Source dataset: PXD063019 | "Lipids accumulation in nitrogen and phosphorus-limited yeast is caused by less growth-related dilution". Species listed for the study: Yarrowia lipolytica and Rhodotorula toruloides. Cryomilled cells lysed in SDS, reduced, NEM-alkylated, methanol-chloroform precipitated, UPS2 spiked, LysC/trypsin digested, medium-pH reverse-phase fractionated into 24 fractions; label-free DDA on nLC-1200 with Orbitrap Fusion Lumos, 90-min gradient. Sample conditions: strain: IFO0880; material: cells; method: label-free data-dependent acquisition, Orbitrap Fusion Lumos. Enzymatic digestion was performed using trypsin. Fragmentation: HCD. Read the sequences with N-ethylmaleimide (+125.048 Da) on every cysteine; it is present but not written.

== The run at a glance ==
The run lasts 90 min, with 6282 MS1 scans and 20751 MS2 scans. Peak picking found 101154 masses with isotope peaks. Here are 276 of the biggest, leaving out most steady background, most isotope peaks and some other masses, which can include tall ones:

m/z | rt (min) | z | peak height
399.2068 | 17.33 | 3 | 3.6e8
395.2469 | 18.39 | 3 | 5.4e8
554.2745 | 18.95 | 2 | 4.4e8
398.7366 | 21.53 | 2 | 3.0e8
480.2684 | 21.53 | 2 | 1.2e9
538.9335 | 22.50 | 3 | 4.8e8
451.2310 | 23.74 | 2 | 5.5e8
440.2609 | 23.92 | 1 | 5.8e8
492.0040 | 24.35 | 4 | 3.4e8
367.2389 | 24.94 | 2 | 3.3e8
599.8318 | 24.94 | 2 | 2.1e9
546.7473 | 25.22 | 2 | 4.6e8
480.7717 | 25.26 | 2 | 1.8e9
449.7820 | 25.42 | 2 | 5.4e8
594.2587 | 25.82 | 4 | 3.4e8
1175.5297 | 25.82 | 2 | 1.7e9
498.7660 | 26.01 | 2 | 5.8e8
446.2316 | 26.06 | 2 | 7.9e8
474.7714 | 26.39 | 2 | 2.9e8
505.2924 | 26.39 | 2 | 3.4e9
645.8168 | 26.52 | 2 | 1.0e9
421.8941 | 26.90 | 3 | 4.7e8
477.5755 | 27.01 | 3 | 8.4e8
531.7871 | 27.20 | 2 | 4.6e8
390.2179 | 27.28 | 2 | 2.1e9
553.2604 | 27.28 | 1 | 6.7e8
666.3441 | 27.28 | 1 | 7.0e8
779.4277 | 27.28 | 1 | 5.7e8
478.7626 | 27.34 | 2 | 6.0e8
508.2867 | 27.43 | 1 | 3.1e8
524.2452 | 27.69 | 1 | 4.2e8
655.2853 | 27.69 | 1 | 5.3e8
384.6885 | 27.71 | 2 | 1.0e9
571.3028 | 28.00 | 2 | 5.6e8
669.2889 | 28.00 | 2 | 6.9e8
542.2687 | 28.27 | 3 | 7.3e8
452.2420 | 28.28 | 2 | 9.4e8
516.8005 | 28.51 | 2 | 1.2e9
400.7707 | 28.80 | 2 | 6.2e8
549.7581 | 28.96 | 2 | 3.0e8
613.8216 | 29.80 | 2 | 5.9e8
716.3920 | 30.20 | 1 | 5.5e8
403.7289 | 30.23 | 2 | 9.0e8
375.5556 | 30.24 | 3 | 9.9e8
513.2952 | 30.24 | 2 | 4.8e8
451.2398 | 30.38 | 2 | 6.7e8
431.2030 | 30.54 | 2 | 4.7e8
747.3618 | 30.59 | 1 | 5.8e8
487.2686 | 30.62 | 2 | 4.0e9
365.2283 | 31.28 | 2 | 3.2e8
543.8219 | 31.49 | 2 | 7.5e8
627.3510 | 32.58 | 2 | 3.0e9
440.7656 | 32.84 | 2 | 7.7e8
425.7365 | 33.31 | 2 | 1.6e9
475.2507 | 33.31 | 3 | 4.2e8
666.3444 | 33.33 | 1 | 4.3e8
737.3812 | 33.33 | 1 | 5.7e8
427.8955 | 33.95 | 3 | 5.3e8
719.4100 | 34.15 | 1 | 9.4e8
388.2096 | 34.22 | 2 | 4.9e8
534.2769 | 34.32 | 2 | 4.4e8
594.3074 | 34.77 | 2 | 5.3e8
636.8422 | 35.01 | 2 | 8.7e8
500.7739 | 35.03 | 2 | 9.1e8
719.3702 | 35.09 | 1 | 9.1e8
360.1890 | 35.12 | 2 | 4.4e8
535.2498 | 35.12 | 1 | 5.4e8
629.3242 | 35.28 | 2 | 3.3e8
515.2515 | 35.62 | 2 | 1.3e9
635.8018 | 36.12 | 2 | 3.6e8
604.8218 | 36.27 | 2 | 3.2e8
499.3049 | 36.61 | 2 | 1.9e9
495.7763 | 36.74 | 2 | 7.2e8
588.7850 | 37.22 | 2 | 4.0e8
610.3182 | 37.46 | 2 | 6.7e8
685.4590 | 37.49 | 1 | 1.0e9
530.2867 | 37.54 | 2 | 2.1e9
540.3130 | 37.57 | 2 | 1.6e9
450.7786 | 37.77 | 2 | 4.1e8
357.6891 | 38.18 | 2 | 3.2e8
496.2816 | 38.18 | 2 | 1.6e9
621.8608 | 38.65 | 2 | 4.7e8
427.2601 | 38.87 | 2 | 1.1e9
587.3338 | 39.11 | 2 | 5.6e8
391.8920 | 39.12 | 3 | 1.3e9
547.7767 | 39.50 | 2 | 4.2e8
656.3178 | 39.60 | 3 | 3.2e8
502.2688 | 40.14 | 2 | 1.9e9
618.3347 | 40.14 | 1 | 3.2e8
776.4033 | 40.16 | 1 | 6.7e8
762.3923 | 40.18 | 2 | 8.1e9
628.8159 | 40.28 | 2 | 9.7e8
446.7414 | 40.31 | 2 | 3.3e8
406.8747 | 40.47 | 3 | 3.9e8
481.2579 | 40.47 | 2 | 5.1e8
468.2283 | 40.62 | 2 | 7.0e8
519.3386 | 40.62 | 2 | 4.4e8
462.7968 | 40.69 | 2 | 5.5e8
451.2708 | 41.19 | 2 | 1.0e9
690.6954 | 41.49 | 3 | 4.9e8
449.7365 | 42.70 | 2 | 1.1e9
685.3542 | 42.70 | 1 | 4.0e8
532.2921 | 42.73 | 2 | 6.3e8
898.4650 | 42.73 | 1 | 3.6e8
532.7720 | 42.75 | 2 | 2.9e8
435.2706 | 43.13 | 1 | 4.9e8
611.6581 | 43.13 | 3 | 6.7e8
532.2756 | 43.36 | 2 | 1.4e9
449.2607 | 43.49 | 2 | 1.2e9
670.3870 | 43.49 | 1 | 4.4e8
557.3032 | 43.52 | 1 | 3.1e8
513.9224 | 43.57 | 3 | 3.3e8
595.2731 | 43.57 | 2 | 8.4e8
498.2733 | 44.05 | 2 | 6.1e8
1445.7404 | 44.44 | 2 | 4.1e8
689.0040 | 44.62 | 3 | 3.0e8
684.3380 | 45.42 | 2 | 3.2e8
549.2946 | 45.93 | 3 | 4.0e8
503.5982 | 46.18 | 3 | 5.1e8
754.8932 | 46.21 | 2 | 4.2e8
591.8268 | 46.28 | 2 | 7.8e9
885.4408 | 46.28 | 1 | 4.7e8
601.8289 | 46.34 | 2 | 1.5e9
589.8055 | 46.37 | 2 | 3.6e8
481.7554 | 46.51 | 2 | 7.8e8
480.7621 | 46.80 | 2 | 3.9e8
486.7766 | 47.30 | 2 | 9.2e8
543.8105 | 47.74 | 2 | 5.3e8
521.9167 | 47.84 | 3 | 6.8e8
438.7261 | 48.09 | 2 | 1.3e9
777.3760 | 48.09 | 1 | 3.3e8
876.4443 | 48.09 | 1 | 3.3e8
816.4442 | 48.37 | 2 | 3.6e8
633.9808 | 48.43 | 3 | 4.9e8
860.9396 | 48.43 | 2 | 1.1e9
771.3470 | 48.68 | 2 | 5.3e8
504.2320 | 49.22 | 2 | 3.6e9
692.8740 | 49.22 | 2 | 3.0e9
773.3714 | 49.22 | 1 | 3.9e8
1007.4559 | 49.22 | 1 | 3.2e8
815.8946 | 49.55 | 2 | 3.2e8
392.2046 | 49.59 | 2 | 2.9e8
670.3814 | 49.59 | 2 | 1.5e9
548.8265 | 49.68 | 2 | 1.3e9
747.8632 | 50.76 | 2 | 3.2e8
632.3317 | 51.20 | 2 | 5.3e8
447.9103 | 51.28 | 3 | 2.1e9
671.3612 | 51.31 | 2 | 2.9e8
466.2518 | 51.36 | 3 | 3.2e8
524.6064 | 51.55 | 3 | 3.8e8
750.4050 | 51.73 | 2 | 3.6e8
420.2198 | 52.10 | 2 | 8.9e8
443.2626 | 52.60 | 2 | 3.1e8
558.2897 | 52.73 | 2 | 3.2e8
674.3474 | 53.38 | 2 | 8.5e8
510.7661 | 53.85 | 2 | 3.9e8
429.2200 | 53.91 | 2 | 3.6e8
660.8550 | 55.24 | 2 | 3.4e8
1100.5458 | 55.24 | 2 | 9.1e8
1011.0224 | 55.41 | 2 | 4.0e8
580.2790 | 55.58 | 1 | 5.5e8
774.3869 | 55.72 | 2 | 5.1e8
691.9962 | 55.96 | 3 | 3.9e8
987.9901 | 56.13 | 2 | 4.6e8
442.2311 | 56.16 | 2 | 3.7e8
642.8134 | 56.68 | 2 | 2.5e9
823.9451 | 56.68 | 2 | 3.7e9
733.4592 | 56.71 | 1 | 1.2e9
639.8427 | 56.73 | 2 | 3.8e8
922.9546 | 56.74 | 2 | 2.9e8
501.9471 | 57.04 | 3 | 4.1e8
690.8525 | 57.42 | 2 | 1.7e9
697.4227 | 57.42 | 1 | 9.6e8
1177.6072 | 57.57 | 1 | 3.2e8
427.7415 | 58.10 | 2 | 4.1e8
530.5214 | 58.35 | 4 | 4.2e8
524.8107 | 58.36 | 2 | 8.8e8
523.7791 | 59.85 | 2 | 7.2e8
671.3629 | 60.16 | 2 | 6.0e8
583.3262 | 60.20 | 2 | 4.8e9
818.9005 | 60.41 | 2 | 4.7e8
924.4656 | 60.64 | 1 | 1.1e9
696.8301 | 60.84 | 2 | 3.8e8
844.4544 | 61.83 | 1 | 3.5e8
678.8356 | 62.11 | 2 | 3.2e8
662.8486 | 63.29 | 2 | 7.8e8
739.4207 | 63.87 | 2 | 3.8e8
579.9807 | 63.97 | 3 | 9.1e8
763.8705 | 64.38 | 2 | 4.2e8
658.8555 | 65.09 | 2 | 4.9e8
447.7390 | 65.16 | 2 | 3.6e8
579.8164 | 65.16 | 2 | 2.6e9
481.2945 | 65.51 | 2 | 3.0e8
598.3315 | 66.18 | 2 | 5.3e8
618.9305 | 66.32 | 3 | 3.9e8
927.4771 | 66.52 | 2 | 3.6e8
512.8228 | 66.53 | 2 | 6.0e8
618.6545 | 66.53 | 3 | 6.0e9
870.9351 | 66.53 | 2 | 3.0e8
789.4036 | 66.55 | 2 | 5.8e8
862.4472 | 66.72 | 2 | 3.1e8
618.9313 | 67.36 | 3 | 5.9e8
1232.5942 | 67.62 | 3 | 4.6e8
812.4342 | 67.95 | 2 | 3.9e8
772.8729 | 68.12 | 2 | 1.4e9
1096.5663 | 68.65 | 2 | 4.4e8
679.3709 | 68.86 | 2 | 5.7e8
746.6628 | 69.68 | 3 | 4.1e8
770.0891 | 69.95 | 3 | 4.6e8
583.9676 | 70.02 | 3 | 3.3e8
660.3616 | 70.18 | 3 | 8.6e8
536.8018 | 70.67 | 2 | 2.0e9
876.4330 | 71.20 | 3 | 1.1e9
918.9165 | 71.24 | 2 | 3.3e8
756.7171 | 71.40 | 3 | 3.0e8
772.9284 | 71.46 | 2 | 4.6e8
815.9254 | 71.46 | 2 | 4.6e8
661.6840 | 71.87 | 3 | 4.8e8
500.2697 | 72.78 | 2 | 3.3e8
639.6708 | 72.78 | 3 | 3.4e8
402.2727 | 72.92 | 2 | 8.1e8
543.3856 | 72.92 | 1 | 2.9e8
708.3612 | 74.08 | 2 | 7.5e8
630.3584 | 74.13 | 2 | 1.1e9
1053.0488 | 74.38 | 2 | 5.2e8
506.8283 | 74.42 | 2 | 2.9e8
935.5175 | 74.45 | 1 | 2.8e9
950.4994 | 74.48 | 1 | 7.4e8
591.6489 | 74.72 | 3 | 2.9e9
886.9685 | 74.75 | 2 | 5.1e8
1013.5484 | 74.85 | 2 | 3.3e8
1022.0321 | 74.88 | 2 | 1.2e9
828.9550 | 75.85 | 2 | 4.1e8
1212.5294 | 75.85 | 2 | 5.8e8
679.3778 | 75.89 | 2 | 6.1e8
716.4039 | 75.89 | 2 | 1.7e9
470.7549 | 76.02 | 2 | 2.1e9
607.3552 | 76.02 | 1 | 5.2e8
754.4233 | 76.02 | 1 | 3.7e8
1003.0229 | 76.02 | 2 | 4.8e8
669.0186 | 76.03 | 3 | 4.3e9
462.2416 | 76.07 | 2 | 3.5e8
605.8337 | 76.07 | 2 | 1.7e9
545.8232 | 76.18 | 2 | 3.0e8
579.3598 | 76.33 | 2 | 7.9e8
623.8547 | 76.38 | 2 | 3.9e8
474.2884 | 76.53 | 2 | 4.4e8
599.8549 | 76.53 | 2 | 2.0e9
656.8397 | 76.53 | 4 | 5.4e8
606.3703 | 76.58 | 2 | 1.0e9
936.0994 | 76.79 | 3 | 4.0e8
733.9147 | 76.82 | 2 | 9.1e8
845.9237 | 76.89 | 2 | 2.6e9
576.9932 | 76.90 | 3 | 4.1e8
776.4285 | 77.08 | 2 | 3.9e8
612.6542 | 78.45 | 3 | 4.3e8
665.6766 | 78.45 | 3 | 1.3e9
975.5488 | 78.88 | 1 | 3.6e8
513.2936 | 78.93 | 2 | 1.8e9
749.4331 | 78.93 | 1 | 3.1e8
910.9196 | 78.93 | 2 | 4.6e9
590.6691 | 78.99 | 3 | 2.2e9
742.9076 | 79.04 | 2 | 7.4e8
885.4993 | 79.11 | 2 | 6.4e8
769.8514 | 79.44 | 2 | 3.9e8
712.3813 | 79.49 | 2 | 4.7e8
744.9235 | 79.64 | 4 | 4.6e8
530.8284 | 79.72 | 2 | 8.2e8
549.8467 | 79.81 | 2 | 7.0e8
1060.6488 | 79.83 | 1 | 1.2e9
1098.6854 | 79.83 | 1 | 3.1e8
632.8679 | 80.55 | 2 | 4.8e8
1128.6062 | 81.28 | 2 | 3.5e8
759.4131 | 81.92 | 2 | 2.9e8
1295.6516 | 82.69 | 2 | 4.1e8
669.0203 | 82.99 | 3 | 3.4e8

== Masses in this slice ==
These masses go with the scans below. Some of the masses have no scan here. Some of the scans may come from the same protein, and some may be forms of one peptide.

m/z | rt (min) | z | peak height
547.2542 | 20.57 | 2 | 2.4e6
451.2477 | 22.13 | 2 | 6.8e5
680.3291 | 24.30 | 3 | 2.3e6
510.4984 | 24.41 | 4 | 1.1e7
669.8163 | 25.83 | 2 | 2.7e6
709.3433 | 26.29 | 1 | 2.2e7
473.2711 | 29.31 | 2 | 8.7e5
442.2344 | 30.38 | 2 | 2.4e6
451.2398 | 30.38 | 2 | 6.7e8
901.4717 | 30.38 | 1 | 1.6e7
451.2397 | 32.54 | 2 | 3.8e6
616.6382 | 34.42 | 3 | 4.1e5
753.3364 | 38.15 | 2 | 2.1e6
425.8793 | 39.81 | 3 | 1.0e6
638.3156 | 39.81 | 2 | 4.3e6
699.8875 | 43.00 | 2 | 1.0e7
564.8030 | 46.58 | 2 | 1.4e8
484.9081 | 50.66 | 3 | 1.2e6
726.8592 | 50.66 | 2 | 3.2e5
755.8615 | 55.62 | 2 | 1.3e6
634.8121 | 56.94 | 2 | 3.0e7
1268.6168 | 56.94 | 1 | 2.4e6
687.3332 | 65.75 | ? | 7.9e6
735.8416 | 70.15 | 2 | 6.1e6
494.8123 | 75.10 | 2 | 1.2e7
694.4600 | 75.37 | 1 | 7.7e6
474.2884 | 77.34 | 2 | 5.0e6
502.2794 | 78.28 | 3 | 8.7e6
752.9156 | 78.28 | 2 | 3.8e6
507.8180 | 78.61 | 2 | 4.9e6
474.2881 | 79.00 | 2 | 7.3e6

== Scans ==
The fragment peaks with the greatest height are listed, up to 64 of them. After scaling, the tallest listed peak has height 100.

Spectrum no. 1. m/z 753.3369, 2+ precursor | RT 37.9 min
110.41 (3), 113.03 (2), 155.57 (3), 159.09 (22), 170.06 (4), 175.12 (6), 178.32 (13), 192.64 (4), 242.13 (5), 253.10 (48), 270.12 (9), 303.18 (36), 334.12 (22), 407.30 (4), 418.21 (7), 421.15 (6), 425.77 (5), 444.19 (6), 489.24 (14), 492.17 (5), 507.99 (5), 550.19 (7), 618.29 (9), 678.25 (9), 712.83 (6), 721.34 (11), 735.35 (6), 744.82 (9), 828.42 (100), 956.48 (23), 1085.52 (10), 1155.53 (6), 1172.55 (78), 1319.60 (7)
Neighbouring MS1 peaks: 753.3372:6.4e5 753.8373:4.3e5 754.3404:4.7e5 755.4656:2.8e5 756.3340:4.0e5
Fragment matches:
  175.12 y1 +R
  303.18 y2 +Q
  418.21 y3 +D
  489.24 y4 +A
  618.29 y5 +E
  828.42 y7 +PL
  956.48 y8 +Q
  1085.52 y9 +E
  1172.55 y10 +S
  1319.60 y11 +M(+15.99)
  334.12 b2 +WM(+15.99)
  421.15 b3 +S
  550.19 b4 +E
  678.25 b5 +Q
  1155.53 y10-NH3
  270.12 b2-CH4SO
  721.34 parent-CH4SO^2
  744.82 parent-NH3^2
  492.17 M(+15.99)SEQ internal
  159.09 imm. W
Top hit: WM(+15.99)SEQPLEADQR (secure)
From: Mitochondrial import inner membrane translocase subunit TIM54 (FGENESH: predicted gene_7.435, A0A0K3CEP4)

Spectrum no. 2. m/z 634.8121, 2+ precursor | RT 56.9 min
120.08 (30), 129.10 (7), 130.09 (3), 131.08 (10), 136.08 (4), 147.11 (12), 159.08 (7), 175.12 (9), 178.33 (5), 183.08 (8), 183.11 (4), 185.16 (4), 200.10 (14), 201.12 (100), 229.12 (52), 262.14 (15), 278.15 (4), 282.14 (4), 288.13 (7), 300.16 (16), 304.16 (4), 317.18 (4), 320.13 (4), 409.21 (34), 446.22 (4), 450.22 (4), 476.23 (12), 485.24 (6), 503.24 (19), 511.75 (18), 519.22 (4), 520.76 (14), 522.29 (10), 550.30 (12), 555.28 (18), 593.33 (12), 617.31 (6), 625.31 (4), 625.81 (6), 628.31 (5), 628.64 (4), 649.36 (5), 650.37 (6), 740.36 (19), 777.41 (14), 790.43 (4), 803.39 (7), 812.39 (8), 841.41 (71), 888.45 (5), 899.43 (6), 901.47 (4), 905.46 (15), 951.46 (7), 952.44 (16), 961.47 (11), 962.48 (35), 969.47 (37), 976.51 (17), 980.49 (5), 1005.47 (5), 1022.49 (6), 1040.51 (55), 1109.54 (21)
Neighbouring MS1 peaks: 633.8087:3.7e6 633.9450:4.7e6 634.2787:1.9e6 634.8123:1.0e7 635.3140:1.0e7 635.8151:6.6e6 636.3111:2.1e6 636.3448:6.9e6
Fragment matches:
  147.11 y1 +K
  262.14 y2 +D
  409.21 y3 +F
  522.29 y4 +I
  593.33 y5 +A
  740.36 y6 +M(+15.99)
  841.41 y7 +T
  969.47 y8 +Q
  485.24 y8^2
  1040.51 y9 +A
  520.76 y9^2
  229.12 b2 +DL
  300.16 b3 +A
  129.10 y1-H2O
  130.09 y1-NH3
  777.41 y7-CH4SO
  951.46 y8-H2O
  952.44 y8-NH3
  476.23 y8-H2O^2
  976.51 y9-CH4SO
  1022.49 y9-H2O
  511.75 y9-H2O^2
  282.14 b3-H2O
  201.12 a2
  625.81 parent-H2O^2
  200.10 AQ internal
  320.13 TM(+15.99)A internal
  120.08 imm. F
Top hit: DLAQTM(+15.99)AIFDK (secure)
From: GDP-L-fucose synthase (FGENESH: predicted gene_10.264, A0A0K3CQT2)

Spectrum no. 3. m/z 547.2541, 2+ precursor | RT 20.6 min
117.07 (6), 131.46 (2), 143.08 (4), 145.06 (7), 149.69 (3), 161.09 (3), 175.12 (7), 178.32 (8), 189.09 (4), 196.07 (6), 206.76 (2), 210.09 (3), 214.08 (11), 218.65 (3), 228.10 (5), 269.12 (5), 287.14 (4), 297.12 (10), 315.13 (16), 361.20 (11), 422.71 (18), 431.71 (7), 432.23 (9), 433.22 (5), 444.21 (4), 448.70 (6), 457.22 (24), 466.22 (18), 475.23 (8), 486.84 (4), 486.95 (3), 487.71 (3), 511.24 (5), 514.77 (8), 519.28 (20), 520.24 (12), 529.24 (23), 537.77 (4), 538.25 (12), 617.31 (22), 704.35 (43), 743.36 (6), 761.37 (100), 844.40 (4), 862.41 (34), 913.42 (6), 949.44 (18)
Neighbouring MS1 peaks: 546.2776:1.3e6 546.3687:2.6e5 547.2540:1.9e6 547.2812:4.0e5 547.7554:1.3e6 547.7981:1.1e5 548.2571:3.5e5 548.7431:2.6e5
Fragment matches:
  175.12 y1 +R
  361.20 y2 +W
  432.23 y3 +A
  617.31 y5 +AN
  704.35 y6 +S
  761.37 y7 +G
  862.41 y8 +T
  431.71 y8^2
  949.44 y9 +S
  475.23 y9^2
  145.06 b2 +GS
  743.36 y7-H2O
  844.40 y8-H2O
  422.71 y8-H2O^2
  466.22 y9-H2O^2
  214.08 b3-H2O
  315.13 b4-H2O
  117.07 a2
  538.25 parent-H2O^2
  161.09 ST-CO internal
  189.09 ST internal
Top hit: GSSTGSANAWR (secure)
From: BY PROTMAP: gi|647399658|emb|CDR44556.1| RHTO0S09e06194g1_1 [Rhodosporidium toruloides] (FGENESH: predicted gene_11.88, A0A0K3CRA2)

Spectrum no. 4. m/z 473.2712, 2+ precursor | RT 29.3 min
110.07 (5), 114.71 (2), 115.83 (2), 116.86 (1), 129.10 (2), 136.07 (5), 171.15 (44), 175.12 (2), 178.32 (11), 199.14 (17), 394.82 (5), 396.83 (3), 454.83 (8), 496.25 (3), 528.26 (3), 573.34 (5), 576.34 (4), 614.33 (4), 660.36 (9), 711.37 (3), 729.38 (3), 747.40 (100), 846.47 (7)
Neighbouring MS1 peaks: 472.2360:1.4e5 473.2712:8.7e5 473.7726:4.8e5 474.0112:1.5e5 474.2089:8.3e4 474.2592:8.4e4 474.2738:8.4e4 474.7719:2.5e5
Fragment matches:
  175.12 y1 +R
  747.40 y7
  846.47 y8 +V
  199.14 b2 +VV
  729.38 y7-H2O
  171.15 a2
Top hit: VVDLGSLSR (probable)
From: RHTO0S11e06062g1_1 (RHTO0S_11e06062g, A0A061BFZ5)

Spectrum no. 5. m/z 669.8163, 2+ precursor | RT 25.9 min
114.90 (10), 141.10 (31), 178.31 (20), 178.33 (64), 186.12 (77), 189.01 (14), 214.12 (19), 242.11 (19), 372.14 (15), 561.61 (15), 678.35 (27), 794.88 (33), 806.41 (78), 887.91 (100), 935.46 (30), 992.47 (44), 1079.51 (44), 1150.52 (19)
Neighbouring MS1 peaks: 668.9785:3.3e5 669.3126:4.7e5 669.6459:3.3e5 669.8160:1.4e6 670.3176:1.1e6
Fragment matches:
  678.35 y8
  806.41 y10 +GA
  935.46 y11 +E
  992.47 y12 +G
  1079.51 y13 +S
  186.12 y2-H2O
  242.11 b3-H2O
Top hit: STASGEGAFAAGGAGK (probable)
From: Autophagy-related protein 13 (FGENESH: predicted gene_6.489, A0A0K3CKG5)

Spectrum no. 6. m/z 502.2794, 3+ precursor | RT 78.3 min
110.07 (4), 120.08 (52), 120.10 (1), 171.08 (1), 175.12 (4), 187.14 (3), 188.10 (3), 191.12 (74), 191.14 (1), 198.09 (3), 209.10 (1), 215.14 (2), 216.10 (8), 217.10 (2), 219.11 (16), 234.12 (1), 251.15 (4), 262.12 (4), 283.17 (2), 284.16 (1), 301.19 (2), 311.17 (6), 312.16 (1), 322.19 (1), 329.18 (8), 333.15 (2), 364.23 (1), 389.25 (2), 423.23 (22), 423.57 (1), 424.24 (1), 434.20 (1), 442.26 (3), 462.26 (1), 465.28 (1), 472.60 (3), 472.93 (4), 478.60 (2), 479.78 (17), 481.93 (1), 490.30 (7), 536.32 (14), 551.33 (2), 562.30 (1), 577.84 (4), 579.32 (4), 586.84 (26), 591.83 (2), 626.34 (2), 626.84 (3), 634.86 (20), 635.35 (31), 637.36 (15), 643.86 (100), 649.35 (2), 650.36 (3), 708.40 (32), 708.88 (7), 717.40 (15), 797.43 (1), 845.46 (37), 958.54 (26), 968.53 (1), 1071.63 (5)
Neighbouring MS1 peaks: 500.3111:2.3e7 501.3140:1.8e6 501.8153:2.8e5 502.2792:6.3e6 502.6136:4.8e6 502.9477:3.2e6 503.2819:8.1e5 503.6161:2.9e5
Fragment matches:
  175.12 y1 +R
  389.25 y3 +TL
  490.30 y4 +T
  637.36 y5 +F
  708.40 y6 +A
  845.46 y7 +H
  423.23 y7^2
  958.54 y8 +L
  479.78 y8^2
  1071.63 y9 +I
  536.32 y9^2
  586.84 y10^2 +T
  643.86 y11^2 +N
  717.40 y12^2 +F
  478.60 y12^3
  219.11 b2 +AF
  333.15 b3 +N
  434.20 b4 +T
  797.43 b7 +ILH
  577.84 y10-H2O^2
  634.86 y11-H2O^2
  635.35 y11-NH3^2
  708.88 y12-NH3^2
  191.12 a2
  187.14 TI-CO internal
  188.10 NT-CO internal
  198.09 NT-H2O internal
  209.10 HA internal
  215.14 TI internal
  216.10 NT internal
  234.12 FN-CO internal
  251.15 LH internal
  262.12 FN internal
  311.17 NTI-H2O internal
  322.19 LHA internal
  329.18 NTI internal
  364.23 ILH internal
  442.26 NTIL internal
  465.28 TILH internal
  110.07 imm. H
  120.08 imm. F
Top hit: AFNTILHAFTTLR (secure)
From: BY PROTMAP: gi|472582692|gb|EMS20370.1| pentatricopeptide repeat protein [Rhodosporidium toruloides NP11] gi|647398986|emb|CDR43350.1| RHTO0S08e00386g1_1 [Rhodosporidium toruloides] (FGENESH: predicted gene_5.269, A0A0K3CD92)

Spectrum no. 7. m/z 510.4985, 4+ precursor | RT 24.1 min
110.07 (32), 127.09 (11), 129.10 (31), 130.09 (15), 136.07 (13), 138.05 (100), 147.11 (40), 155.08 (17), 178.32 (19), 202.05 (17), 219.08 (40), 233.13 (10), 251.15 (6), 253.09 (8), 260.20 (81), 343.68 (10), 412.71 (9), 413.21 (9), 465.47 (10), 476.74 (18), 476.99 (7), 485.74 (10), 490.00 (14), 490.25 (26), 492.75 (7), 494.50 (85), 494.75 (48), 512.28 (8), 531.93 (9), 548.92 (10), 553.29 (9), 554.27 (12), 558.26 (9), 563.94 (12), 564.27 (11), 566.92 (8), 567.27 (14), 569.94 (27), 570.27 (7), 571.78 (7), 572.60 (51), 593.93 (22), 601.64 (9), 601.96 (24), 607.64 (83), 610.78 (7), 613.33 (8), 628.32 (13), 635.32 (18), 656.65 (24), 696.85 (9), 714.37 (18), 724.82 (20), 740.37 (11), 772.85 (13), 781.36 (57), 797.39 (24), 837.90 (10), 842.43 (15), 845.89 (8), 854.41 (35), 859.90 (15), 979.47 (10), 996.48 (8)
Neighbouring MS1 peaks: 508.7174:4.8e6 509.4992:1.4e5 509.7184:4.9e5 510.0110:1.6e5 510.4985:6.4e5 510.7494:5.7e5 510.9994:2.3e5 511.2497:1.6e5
Fragment matches:
  147.11 y1 +K
  260.20 y2 +L
  512.28 y4 +HD
  613.33 y5 +T
  714.37 y6 +T
  842.43 y7 +Q
  490.25 y8^2 +H
  571.78 y9^2 +Y
  628.32 y10^2 +I
  696.85 y11^2 +H
  740.37 y12^2 +S
  797.39 y13^2 +N
  531.93 y13^3
  854.41 y14^2 +N
  569.94 y14^3
  607.64 y15^3 +L
  656.65 y16^3 +M(+15.99)
  219.08 b2 +AM(+15.99)
  593.93 b15^3
  129.10 y1-H2O
  130.09 y1-NH3
  412.71 y7-H2O^2
  413.21 y7-NH3^2
  845.89 y14-NH3^2
  155.08 b2-CH4SO
  494.50 parent-CH4SO^4
  251.15 HI internal
  253.09 HD internal
  110.07 imm. H
  136.07 imm. Y
  494.75 parent-CH4SO^4 isotope
Top hit: AM(+15.99)LNNSHIYHQTTHDLK (secure)
From: Dihydrolipoyl dehydrogenase (AAT19DRAFT_10040, A0A2T0A1Q7)

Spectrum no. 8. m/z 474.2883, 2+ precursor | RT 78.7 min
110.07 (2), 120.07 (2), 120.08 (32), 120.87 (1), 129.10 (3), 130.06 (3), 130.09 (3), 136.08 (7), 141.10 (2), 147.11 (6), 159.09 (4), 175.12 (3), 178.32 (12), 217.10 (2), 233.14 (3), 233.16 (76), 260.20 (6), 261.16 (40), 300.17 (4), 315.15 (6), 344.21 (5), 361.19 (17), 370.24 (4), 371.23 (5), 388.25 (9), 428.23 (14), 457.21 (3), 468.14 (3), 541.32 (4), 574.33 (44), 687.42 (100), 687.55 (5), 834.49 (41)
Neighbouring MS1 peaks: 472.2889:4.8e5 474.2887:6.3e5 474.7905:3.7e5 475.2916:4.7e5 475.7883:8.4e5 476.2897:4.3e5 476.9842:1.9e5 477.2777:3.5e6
Fragment matches:
  147.11 y1 +K
  260.20 y2 +L
  388.25 y3 +Q
  574.33 y4 +W
  687.42 y5 +I
  344.21 y5^2
  834.49 y6 +F
  261.16 b2 +LF
  129.10 y1-H2O
  130.09 y1-NH3
  370.24 y3-H2O
  371.23 y3-NH3
  233.16 a2
  300.17 IW internal
  315.15 WQ internal
  428.23 IWQ internal
  120.08 imm. F
  159.09 imm. W
Top hit: LFIWQLK (secure)
From: GDP-L-fucose synthase (FGENESH: predicted gene_10.264, A0A0K3CQT2)

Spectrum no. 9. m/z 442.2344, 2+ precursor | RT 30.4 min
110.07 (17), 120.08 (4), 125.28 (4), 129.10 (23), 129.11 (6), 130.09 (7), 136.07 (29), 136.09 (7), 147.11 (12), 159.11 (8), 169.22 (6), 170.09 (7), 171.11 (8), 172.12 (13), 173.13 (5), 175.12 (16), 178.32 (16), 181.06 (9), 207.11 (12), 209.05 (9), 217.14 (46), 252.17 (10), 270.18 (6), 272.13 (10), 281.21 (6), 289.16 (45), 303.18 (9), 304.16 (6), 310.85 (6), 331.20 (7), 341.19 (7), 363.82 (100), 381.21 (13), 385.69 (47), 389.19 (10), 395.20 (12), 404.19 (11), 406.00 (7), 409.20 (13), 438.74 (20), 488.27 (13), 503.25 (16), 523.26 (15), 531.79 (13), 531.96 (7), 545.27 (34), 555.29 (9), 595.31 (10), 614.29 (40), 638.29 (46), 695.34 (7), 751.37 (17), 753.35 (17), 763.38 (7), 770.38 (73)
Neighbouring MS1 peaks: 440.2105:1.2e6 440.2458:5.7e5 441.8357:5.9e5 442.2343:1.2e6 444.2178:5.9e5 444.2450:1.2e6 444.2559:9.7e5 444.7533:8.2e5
Fragment matches:
  175.12 y1 +R
  289.16 y2 +N
  404.19 y3 +D
  503.25 y4 +V
  614.29 y5 +E(-18.01)
  770.38 y7 +GV
  385.69 y7^2
  171.11 b2 +IG
  270.18 b3 +V
  595.31 b6 +E(-18.01)VD
  272.13 y2-NH3
  695.34 y6-H2O
  753.35 y7-NH3
  252.17 b3-H2O
Top hit: IGVE(-18.01)VDNR (probable)
From: Dihydrolipoyl dehydrogenase (AAT19DRAFT_10040, A0A2T0A1Q7)

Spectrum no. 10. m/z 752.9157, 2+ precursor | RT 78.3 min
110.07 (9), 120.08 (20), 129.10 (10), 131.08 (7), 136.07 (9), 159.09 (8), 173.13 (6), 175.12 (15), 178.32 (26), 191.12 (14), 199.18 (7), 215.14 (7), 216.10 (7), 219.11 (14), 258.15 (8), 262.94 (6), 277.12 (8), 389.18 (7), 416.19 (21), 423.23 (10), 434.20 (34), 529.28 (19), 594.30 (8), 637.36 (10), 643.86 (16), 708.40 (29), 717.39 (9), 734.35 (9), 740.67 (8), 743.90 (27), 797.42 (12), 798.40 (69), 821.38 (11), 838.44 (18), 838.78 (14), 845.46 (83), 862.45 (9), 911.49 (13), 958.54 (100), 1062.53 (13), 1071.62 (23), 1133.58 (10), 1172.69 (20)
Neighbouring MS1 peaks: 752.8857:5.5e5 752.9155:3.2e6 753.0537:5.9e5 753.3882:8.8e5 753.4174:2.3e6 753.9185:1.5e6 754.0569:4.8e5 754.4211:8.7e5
The same neutral mass as scan 6, in a different charge state and at about the same time. Recurring here: scan 6's y5, y6, y7, y7^2, y8, y9, y11^2 and y12^2.
Fragment matches:
  175.12 y1 +R
  637.36 y5
  708.40 y6 +A
  845.46 y7 +H
  423.23 y7^2
  958.54 y8 +L
  1071.62 y9 +I
  1172.69 y10 +T
  643.86 y11^2 +N
  717.39 y12^2 +F
  219.11 b2 +AF
  434.20 b4 +NT
  797.42 b7 +ILH
  416.19 b4-H2O
  529.28 b5-H2O
  191.12 a2
  743.90 parent-H2O^2
  215.14 TI internal
  216.10 NT internal
  110.07 imm. H
  120.08 imm. F
Top hit: AFNTILHAFTTLR (secure)
From: BY PROTMAP: gi|472582692|gb|EMS20370.1| pentatricopeptide repeat protein [Rhodosporidium toruloides NP11] gi|647398986|emb|CDR43350.1| RHTO0S08e00386g1_1 [Rhodosporidium toruloides] (FGENESH: predicted gene_5.269, A0A0K3CD92)

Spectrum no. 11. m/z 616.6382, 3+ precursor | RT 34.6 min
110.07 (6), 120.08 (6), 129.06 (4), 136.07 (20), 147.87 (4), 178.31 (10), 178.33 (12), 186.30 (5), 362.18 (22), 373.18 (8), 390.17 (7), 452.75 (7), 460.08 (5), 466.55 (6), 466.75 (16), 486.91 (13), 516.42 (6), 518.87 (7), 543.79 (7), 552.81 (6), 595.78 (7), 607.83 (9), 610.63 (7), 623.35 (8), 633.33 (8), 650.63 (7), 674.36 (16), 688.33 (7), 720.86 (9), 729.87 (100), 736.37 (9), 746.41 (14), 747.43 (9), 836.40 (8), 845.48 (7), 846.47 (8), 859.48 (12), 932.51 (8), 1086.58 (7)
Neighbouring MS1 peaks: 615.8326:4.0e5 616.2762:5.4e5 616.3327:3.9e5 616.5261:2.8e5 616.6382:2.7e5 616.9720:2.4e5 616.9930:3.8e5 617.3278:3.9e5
Fragment matches:
  623.35 y7
  1086.58 y12
  543.79 y12^2
  729.87 y16^2
  129.06 b2 +AG
  390.17 b5 +GGF
  720.86 y16-H2O^2
  362.18 a5
  610.63 parent-H2O^3
  110.07 imm. H
  120.08 imm. F
Top hit: AGGGFPSTSPAHASPPAGPGK (uncertain)
From: Autophagy-related protein 13 (FGENESH: predicted gene_6.489, A0A0K3CKG5), if the peptide is right

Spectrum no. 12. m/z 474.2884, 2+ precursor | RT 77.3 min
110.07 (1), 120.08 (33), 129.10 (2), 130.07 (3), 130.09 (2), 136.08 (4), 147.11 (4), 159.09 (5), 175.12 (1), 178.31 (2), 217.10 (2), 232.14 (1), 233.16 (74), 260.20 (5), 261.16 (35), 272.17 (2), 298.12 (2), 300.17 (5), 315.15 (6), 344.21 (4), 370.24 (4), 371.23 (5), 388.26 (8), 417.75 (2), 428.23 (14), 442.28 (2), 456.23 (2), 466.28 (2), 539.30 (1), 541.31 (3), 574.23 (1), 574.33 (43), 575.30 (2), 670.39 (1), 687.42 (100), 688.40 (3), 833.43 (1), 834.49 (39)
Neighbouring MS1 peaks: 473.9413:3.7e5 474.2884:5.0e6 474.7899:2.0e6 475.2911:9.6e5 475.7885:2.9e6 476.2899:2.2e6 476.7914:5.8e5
Same precursor as scan 8. The peaks in common include that scan's b2, y1, y2, y3, y4, y5, y5^2 and y6.
Fragment matches:
  147.11 y1 +K
  260.20 y2 +L
  388.26 y3 +Q
  574.33 y4 +W
  687.42 y5 +I
  344.21 y5^2
  834.49 y6 +F
  417.75 y6^2
  261.16 b2 +LF
  129.10 y1-H2O
  130.09 y1-NH3
  370.24 y3-H2O
  371.23 y3-NH3
  670.39 y5-NH3
  233.16 a2
  272.17 IW-CO internal
  300.17 IW internal
  315.15 WQ internal
  428.23 IWQ internal
  541.31 IWQL internal
  120.08 imm. F
  159.09 imm. W
Top hit: LFIWQLK (probable)
From: GDP-L-fucose synthase (FGENESH: predicted gene_10.264, A0A0K3CQT2)

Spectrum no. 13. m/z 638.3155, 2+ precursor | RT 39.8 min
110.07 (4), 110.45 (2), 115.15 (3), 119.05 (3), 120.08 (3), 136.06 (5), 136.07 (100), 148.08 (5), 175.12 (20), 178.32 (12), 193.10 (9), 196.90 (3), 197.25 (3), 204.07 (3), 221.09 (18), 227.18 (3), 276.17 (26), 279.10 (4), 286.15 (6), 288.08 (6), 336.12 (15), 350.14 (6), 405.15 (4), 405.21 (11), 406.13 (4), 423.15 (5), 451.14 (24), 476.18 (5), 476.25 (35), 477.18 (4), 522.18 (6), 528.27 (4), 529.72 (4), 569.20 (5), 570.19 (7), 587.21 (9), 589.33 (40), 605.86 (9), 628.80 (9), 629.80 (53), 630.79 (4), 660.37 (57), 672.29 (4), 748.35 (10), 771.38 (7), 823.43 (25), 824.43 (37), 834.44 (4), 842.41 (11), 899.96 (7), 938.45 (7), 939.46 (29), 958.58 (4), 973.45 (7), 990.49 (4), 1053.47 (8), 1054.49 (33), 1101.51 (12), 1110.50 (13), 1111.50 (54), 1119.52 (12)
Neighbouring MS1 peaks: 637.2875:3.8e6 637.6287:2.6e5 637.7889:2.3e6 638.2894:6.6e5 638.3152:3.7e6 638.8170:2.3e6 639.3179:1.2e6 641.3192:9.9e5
Fragment matches:
  175.12 y1 +R
  748.35 y6
  990.49 y8 +LE
  1119.52 y9 +E
  286.15 b2 +RE
  528.27 b4 +LE
  771.38 b6 +GW
  842.41 b7 +A
  973.45 b8 +M
  1101.51 b9 +Q
  629.80 parent-NH3^2
Top hit: RELEGWAMQR (probable)
From: Mitochondrial import inner membrane translocase subunit TIM54 (FGENESH: predicted gene_7.435, A0A0K3CEP4)

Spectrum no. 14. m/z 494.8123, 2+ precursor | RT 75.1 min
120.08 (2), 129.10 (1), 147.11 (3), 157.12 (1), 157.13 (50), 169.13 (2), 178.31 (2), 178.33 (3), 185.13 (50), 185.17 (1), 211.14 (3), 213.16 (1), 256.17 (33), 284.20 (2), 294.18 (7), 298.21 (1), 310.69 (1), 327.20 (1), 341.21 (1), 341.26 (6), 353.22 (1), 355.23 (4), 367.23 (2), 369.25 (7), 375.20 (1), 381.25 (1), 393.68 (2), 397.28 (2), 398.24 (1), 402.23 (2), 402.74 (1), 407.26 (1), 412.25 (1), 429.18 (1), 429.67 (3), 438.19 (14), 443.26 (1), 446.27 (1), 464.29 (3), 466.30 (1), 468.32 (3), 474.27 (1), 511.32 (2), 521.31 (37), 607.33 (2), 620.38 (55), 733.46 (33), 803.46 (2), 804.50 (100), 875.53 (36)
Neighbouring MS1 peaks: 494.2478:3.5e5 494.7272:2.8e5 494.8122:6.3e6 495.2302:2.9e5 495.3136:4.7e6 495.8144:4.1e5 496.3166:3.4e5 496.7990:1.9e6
Fragment matches:
  147.11 y1 +K
  294.18 y2 +F
  407.26 y3 +L
  464.29 y4 +G
  521.31 y5 +G
  620.38 y6 +V
  310.69 y6^2
  733.46 y7 +L
  367.23 y7^2
  804.50 y8 +A
  875.53 y9 +A
  185.13 b2 +LA
  256.17 b3 +A
  369.25 b4 +L
  468.32 b5 +V
  129.10 y1-H2O
  446.27 y4-H2O
  157.13 a2
  341.26 a4
  185.17 LV-CO internal
  213.16 LV internal
  284.20 ALV internal
  327.20 LVGG internal
  355.23 AALV internal
  375.20 GGLF internal
  120.08 imm. F
Top hit: LAALVGGLFK (secure)
From: GDP-L-fucose synthase (FGENESH: predicted gene_10.264, A0A0K3CQT2)

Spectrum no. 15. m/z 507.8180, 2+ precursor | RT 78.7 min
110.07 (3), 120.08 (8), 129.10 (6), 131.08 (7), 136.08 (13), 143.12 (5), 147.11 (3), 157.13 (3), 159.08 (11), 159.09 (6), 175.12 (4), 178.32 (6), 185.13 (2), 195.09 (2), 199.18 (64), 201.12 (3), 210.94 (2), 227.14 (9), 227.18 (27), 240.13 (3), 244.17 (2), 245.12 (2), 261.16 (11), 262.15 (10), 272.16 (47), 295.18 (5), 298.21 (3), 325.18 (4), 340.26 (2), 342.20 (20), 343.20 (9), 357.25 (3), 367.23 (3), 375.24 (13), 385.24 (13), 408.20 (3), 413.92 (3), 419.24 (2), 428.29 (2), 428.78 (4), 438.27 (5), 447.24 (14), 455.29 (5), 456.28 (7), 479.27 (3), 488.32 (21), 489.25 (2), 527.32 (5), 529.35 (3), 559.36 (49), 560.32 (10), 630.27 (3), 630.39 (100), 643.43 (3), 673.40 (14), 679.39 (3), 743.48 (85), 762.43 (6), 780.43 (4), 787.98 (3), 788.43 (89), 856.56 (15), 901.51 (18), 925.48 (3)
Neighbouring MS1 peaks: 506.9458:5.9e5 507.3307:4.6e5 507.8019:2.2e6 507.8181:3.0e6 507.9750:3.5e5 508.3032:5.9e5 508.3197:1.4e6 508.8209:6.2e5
Fragment matches:
  175.12 y1 +R
  262.15 y2 +S
  375.24 y3 +L
  488.32 y4 +L
  559.36 y5 +A
  630.39 y6 +A
  743.48 y7 +L
  856.56 y8 +I
  428.78 y8^2
  159.08 b2 +SA
  272.16 b3 +I
  385.24 b4 +L
  456.28 b5 +A
  527.32 b6 +A
  245.12 y2-NH3
  367.23 b4-H2O
  438.27 b5-H2O
  131.08 a2
  244.17 a3
  357.25 a4
  428.29 a5
  157.13 AI-CO internal
  185.13 AI internal
  201.12 LS internal
  298.21 AIL internal
Top hit: SAILAALLSR (secure)
From: CAIB/BAIF family enzyme (AAT19DRAFT_9923, A0A2T0A1B5)
Probably mixed in: LLDLLWNK (2+, m/z 507.80): y1 147.11, b2 227.18, y2 261.16, b3 342.20, y3 447.24, b4 455.29, y4 560.32, y5 673.40, y6 788.43, y7 901.51

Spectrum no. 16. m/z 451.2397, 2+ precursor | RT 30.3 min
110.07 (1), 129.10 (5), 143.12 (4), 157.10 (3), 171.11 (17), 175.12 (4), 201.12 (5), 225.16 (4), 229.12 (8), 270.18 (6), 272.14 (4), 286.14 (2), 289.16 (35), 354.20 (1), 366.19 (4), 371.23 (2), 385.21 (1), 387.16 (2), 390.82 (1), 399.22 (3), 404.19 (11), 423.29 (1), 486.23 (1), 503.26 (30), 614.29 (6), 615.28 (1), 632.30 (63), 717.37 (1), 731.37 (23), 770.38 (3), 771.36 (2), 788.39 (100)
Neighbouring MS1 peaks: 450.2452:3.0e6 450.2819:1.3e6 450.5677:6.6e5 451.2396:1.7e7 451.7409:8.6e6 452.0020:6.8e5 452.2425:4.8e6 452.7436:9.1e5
Relative to scan 9, this peptide measures about 18.01 Da heavier. Recurring here: that scan's b2, b3, y1, y2, y3 and y4. Moved by the same mass: that scan's y5 to 632.30, y7 to 788.39.
Fragment matches:
  175.12 y1 +R
  289.16 y2 +N
  404.19 y3 +D
  503.26 y4 +V
  632.30 y5 +E
  731.37 y6 +V
  366.19 y6^2
  788.39 y7 +G
  171.11 b2 +IG
  270.18 b3 +V
  399.22 b4 +E
  272.14 y2-NH3
  387.16 y3-NH3
  486.23 y4-NH3
  614.29 y5-H2O
  615.28 y5-NH3
  770.38 y7-H2O
  771.36 y7-NH3
  143.12 a2
  371.23 a4
  129.10 GV-CO internal
  157.10 GV internal
  201.12 VE-CO internal
  229.12 VE internal
  286.14 GVE internal
  385.21 GVEV internal
Top hit: IGVEVDNR (secure)
From: Dihydrolipoyl dehydrogenase (AAT19DRAFT_10040, A0A2T0A1Q7)

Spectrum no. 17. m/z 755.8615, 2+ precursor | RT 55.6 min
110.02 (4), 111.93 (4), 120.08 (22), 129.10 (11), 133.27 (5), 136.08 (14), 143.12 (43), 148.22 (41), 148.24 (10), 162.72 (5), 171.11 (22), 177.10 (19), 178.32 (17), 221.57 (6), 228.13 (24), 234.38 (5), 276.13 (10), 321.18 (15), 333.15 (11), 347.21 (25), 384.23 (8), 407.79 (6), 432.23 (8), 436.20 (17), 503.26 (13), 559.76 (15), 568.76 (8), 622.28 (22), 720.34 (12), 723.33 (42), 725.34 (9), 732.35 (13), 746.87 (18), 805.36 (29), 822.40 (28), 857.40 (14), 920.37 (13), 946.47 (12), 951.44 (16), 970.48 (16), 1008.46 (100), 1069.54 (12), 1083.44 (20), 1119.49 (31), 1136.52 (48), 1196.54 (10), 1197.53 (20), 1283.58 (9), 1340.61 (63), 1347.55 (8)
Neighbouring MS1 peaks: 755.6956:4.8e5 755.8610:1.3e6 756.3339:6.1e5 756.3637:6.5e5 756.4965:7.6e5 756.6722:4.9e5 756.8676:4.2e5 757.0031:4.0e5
Fragment matches:
  321.18 y3 +SSK
  436.20 y4 +D
  622.28 y5 +W
  723.33 y6 +T
  822.40 y7 +V
  951.44 y8 +E
  1008.46 y9 +G
  1136.52 y10 +Q
  568.76 y10^2
  1283.58 y11 +F
  1340.61 y12 +G
  720.34 y13^2 +V
  171.11 b2 +AV
  228.13 b3 +G
  503.26 b5 +FQ
  129.10 y1-H2O
  805.36 y7-NH3
  1119.49 y10-NH3
  559.76 y10-H2O^2
  143.12 a2
  746.87 parent-H2O^2
  276.13 FQ internal
  333.15 GFQ internal
  432.23 VGFQ internal
  120.08 imm. F
Top hit: AVGFQGEVTWDSSK (secure)
From: GDP-L-fucose synthase (FGENESH: predicted gene_10.264, A0A0K3CQT2)

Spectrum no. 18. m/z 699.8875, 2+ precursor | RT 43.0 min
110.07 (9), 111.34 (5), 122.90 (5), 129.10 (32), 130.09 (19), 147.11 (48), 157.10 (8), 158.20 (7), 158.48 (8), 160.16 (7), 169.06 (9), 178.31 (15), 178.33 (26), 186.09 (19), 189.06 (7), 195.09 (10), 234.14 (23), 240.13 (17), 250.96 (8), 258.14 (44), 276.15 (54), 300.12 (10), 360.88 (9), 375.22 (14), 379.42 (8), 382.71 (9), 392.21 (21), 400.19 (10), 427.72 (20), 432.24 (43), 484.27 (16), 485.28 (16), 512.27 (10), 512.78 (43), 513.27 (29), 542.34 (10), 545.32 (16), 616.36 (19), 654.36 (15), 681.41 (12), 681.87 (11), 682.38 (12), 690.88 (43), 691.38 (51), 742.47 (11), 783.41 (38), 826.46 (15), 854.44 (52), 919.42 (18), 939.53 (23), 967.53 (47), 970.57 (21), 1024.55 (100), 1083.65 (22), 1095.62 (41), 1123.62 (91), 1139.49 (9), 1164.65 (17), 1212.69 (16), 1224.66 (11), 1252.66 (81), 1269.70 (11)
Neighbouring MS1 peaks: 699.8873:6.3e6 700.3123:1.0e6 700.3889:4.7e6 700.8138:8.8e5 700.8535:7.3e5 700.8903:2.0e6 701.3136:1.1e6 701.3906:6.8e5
Fragment matches:
  147.11 y1 +K
  276.15 y2 +E
  375.22 y3 +V
  432.24 y4 +G
  545.32 y5 +L
  616.36 y6 +A
  654.36 b6
  783.41 b7 +E
  392.21 b7^2
  854.44 b8 +A
  427.72 b8^2
  967.53 b9 +L
  484.27 b9^2
  1024.55 b10 +G
  512.78 b10^2
  1123.62 b11 +V
  1252.66 b12 +E
  129.10 y1-H2O
  130.09 y1-NH3
  258.14 y2-H2O
  1224.66 y12-H2O
  939.53 a9
  1095.62 a11
  690.88 parent-H2O^2
  691.38 parent-NH3^2
  157.10 GV internal
  186.09 NA internal
Top hit: RNAQLAEALGVEK (secure)
From: BY PROTMAP: gi|647399658|emb|CDR44556.1| RHTO0S09e06194g1_1 [Rhodosporidium toruloides] (FGENESH: predicted gene_11.88, A0A0K3CRA2)

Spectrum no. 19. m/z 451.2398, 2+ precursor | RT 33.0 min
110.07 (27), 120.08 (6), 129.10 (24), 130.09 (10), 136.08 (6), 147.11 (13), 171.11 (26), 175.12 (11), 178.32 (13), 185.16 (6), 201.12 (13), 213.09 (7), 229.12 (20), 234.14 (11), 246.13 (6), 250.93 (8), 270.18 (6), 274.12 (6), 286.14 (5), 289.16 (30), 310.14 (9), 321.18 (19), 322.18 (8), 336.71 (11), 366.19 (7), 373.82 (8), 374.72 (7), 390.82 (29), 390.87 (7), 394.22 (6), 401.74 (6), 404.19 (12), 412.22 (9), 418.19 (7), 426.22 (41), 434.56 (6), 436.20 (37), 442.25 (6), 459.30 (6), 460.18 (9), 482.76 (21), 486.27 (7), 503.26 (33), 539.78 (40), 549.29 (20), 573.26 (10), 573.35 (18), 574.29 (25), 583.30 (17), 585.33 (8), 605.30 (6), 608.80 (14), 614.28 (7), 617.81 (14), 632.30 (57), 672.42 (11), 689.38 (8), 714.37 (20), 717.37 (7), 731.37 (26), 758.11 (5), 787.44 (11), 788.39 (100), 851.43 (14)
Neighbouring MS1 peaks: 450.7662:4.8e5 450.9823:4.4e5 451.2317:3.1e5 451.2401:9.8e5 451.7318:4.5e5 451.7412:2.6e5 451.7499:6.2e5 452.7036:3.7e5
Same precursor as scan 16, but 3 min later. Shared peaks include that scan's y1, y2, y3, y4, y5, y6, y6^2 and y7.
Fragment matches:
  175.12 y1 +R
  289.16 y2 +N
  404.19 y3 +D
  503.26 y4 +V
  632.30 y5 +E
  731.37 y6 +V
  366.19 y6^2
  788.39 y7 +G
  171.11 b2 +IG
  270.18 b3 +V
  614.28 y5-H2O
  286.14 GVE internal
Top hit: IGVEVDNR (secure)
From: Dihydrolipoyl dehydrogenase (AAT19DRAFT_10040, A0A2T0A1Q7)

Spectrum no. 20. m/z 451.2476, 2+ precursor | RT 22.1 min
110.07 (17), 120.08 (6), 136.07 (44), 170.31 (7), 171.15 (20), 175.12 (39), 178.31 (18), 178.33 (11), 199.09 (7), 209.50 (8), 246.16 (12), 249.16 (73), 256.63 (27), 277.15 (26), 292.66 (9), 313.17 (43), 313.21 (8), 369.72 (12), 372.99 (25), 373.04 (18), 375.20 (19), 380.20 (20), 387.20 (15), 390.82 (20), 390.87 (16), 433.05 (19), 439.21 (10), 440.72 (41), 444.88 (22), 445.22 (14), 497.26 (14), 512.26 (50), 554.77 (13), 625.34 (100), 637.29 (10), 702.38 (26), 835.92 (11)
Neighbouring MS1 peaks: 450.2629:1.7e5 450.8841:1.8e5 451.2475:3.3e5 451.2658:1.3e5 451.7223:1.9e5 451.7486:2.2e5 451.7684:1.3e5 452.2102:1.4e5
Fragment matches:
  175.12 y1 +R
  246.16 y2 +A
  375.20 y3 +E
  512.26 y4 +H
  256.63 y4^2
  625.34 y5 +L
  313.17 y5^2
  369.72 y6^2 +I
  277.15 b2 +YI
  249.16 a2
  110.07 imm. H
  136.07 imm. Y
Top hit: YILHEAR (probable)
From: FGENESH: predicted gene_15.26 protein (FGENESH: predicted gene_15.26, A0A0K3CMJ5)

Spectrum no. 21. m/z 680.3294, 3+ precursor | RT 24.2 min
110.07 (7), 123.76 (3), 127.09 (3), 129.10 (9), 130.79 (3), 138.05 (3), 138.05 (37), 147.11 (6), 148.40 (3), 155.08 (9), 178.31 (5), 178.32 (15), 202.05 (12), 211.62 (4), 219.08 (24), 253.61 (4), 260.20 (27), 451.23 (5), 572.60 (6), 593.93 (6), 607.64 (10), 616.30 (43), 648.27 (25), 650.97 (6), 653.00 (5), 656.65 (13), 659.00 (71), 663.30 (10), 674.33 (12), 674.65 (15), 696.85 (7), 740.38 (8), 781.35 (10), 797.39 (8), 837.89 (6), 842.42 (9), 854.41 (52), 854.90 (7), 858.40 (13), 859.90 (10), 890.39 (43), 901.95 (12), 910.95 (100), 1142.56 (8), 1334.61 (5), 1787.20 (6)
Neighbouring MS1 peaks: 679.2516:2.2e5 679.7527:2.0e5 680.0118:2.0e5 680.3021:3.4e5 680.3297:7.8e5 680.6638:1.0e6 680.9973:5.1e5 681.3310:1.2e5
Same neutral mass as scan 7, at another charge and at about the same time. Shared peaks include that scan's y1, y2, y7, y11^2, y12^2, y13^2, y14^2 and y16^3.
Fragment matches:
  147.11 y1 +K
  260.20 y2 +L
  842.42 y7
  1142.56 y9 +YH
  696.85 y11^2 +HI
  740.38 y12^2 +S
  797.39 y13^2 +N
  854.41 y14^2 +N
  910.95 y15^2 +L
  656.65 y16^3 +M(+15.99)
  219.08 b2 +AM(+15.99)
  663.30 b11^2
  890.39 b15^2
  129.10 y1-H2O
  901.95 y15-H2O^2
  155.08 b2-CH4SO
  659.00 parent-CH4SO^3
  674.33 parent-H2O^3
  674.65 parent-NH3^3
  110.07 imm. H
Top hit: AM(+15.99)LNNSHIYHQTTHDLK (secure)
From: Dihydrolipoyl dehydrogenase (AAT19DRAFT_10040, A0A2T0A1Q7)

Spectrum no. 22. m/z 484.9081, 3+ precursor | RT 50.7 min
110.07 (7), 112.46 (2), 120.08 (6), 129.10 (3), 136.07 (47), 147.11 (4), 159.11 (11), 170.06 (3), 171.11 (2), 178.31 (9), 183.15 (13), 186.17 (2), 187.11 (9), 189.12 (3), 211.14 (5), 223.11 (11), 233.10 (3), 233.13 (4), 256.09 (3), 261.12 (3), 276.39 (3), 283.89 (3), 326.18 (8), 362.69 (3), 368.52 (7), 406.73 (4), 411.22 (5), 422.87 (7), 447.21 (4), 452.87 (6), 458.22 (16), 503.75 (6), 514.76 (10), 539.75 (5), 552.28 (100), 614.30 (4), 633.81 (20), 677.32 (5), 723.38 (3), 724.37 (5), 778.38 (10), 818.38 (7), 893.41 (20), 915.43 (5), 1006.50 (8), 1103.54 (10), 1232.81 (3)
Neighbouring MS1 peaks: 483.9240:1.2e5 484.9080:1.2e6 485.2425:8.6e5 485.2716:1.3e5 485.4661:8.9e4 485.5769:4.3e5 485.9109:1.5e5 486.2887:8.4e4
Fragment matches:
  189.12 y2 +LG
  326.18 y3 +H
  778.38 y7
  893.41 y8 +D
  447.21 y8^2
  1006.50 y9 +I
  503.75 y9^2
  1103.54 y10 +P
  552.28 y10^2
  368.52 y10^3
  633.81 y11^2 +Y
  422.87 y11^3
  677.32 y12^2 +S
  187.11 b2 +VS
  159.11 a2
  183.15 PI-CO internal
  211.14 PI internal
  233.13 YP-CO internal
  261.12 YP internal
  110.07 imm. H
  136.07 imm. Y
Top hit: VSYPIDESHVHLG (secure)
From: GDP-L-fucose synthase (FGENESH: predicted gene_10.264, A0A0K3CQT2)

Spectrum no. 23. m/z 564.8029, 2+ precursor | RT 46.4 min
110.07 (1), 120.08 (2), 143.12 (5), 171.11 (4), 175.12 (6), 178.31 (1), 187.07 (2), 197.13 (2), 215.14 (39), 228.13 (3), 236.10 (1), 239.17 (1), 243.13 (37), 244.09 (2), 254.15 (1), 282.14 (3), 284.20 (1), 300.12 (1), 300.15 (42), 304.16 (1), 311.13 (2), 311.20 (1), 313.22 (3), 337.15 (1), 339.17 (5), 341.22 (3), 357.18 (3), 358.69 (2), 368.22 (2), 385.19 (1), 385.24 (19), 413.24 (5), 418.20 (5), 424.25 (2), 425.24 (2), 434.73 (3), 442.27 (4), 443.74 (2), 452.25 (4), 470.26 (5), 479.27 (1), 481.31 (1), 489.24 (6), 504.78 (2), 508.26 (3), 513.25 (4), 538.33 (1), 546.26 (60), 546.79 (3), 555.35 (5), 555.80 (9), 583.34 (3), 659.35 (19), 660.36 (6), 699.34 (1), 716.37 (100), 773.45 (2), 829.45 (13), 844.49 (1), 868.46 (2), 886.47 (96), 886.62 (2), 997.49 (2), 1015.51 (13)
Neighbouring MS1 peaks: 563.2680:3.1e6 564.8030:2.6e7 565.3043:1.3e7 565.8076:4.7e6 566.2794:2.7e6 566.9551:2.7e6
Fragment matches:
  175.12 y1 +R
  304.16 y2 +E
  418.20 y3 +N
  489.24 y4 +A
  546.26 y5 +G
  659.35 y6 +L
  716.37 y7 +G
  358.69 y7^2
  829.45 y8 +L
  886.47 y9 +G
  443.74 y9^2
  1015.51 y10 +E
  508.26 y10^2
  243.13 b2 +LE
  300.15 b3 +G
  413.24 b4 +L
  470.26 b5 +G
  583.34 b6 +L
  699.34 y7-NH3
  868.46 y9-H2O
  434.73 y9-H2O^2
  997.49 y10-H2O
  282.14 b3-H2O
  452.25 b5-H2O
  215.14 a2
  385.24 a4
  442.27 a5
  555.35 a6
  555.80 parent-H2O^2
  143.12 GL-CO internal
  171.11 GL internal
  187.07 EG internal
  228.13 GLG internal
  244.09 NE internal
  284.20 LGL internal
  341.22 GLGL internal
  357.18 EGLG internal
Top hit: LEGLGLGANER (secure)
From: Mitochondrial import inner membrane translocase subunit TIM54 (FGENESH: predicted gene_7.435, A0A0K3CEP4)

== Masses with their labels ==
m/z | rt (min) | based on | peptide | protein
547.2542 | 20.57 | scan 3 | GSSTGSANAWR | BY PROTMAP: gi|647399658|emb|CDR44556.1| RHTO0S09e06194g1_1 [Rhodosporidium toruloides] (A0A0K3CRA2)
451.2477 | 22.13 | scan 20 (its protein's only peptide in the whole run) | YILHEAR | FGENESH: predicted gene_15.26 protein (A0A0K3CMJ5) (rests on one peptide)
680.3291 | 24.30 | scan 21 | AM(+15.99)LNNSHIYHQTTHDLK | Dihydrolipoyl dehydrogenase (A0A2T0A1Q7)
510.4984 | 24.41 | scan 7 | AM(+15.99)LNNSHIYHQTTHDLK | Dihydrolipoyl dehydrogenase (A0A2T0A1Q7)
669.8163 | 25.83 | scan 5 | STASGEGAFAAGGAGK | Autophagy-related protein 13 (A0A0K3CKG5)
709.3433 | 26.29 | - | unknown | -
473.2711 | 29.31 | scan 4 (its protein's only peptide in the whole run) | VVDLGSLSR | RHTO0S11e06062g1_1 (A0A061BFZ5) (rests on one peptide)
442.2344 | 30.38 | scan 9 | IGVE(-18.01)VDNR | Dihydrolipoyl dehydrogenase (A0A2T0A1Q7)
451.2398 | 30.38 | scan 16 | IGVEVDNR | Dihydrolipoyl dehydrogenase (A0A2T0A1Q7)
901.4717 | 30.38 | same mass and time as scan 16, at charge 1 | IGVEVDNR | Dihydrolipoyl dehydrogenase (A0A2T0A1Q7)
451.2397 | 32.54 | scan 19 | IGVEVDNR | Dihydrolipoyl dehydrogenase (A0A2T0A1Q7)
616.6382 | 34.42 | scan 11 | AGGGFPSTSPAHASPPAGPGK (uncertain) | Autophagy-related protein 13 (A0A0K3CKG5), if the peptide is right
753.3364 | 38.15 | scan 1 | WM(+15.99)SEQPLEADQR | Mitochondrial import inner membrane translocase subunit TIM54 (A0A0K3CEP4)
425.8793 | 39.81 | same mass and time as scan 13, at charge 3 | RELEGWAMQR | Mitochondrial import inner membrane translocase subunit TIM54 (A0A0K3CEP4)
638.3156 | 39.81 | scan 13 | RELEGWAMQR | Mitochondrial import inner membrane translocase subunit TIM54 (A0A0K3CEP4)
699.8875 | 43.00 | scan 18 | RNAQLAEALGVEK | BY PROTMAP: gi|647399658|emb|CDR44556.1| RHTO0S09e06194g1_1 [Rhodosporidium toruloides] (A0A0K3CRA2)
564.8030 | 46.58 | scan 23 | LEGLGLGANER | Mitochondrial import inner membrane translocase subunit TIM54 (A0A0K3CEP4)
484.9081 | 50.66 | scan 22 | VSYPIDESHVHLG | GDP-L-fucose synthase (A0A0K3CQT2)
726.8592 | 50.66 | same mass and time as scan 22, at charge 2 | VSYPIDESHVHLG | GDP-L-fucose synthase (A0A0K3CQT2)
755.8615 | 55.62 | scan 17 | AVGFQGEVTWDSSK | GDP-L-fucose synthase (A0A0K3CQT2)
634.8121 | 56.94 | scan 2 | DLAQTM(+15.99)AIFDK | GDP-L-fucose synthase (A0A0K3CQT2)
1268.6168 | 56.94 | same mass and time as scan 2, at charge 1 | DLAQTM(+15.99)AIFDK | GDP-L-fucose synthase (A0A0K3CQT2)
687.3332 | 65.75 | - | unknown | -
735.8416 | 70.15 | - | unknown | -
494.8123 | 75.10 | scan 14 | LAALVGGLFK | GDP-L-fucose synthase (A0A0K3CQT2)
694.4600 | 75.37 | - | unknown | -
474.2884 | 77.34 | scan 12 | LFIWQLK | GDP-L-fucose synthase (A0A0K3CQT2)
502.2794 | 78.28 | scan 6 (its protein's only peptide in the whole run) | AFNTILHAFTTLR | BY PROTMAP: gi|472582692|gb|EMS20370.1| pentatricopeptide repeat protein [Rhodosporidium toruloides NP11] gi|647398986|emb|CDR43350.1| RHTO0S08e00386g1_1 [Rhodosporidium toruloides] (A0A0K3CD92) (rests on one peptide)
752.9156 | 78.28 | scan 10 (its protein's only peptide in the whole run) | AFNTILHAFTTLR | BY PROTMAP: gi|472582692|gb|EMS20370.1| pentatricopeptide repeat protein [Rhodosporidium toruloides NP11] gi|647398986|emb|CDR43350.1| RHTO0S08e00386g1_1 [Rhodosporidium toruloides] (A0A0K3CD92) (rests on one peptide)
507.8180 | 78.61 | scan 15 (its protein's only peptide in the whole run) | SAILAALLSR | CAIB/BAIF family enzyme (A0A2T0A1B5) (rests on one peptide)
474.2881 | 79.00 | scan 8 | LFIWQLK | GDP-L-fucose synthase (A0A0K3CQT2)

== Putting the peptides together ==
- Scans 1, 13 and 23: 3 peptides of Mitochondrial import inner membrane translocase subunit TIM54 (FGENESH: predicted gene_7.435, A0A0K3CEP4). These scans cover residues 93-104, 241-251 and 522-531 of its 596 residues.
- Scans 2, 8, 12, 14, 17 and 22: 5 peptides of GDP-L-fucose synthase (FGENESH: predicted gene_10.264, A0A0K3CQT2). These scans cover residues 55-65, 74-83, 127-139, 231-237 and 267-280 of its 333 residues.
- Scans 3 and 18: 2 peptides of BY PROTMAP: gi|647399658|emb|CDR44556.1| RHTO0S09e06194g1_1 [Rhodosporidium toruloides] (FGENESH: predicted gene_11.88, A0A0K3CRA2). These scans cover residues 836-848 and 1076-1086 of its 1183 residues.
- Scans 7, 9, 16, 19 and 21: 2 peptides of Dihydrolipoyl dehydrogenase (AAT19DRAFT_10040, A0A2T0A1Q7). These scans cover residues 85-101 and 320-327 of its 502 residues.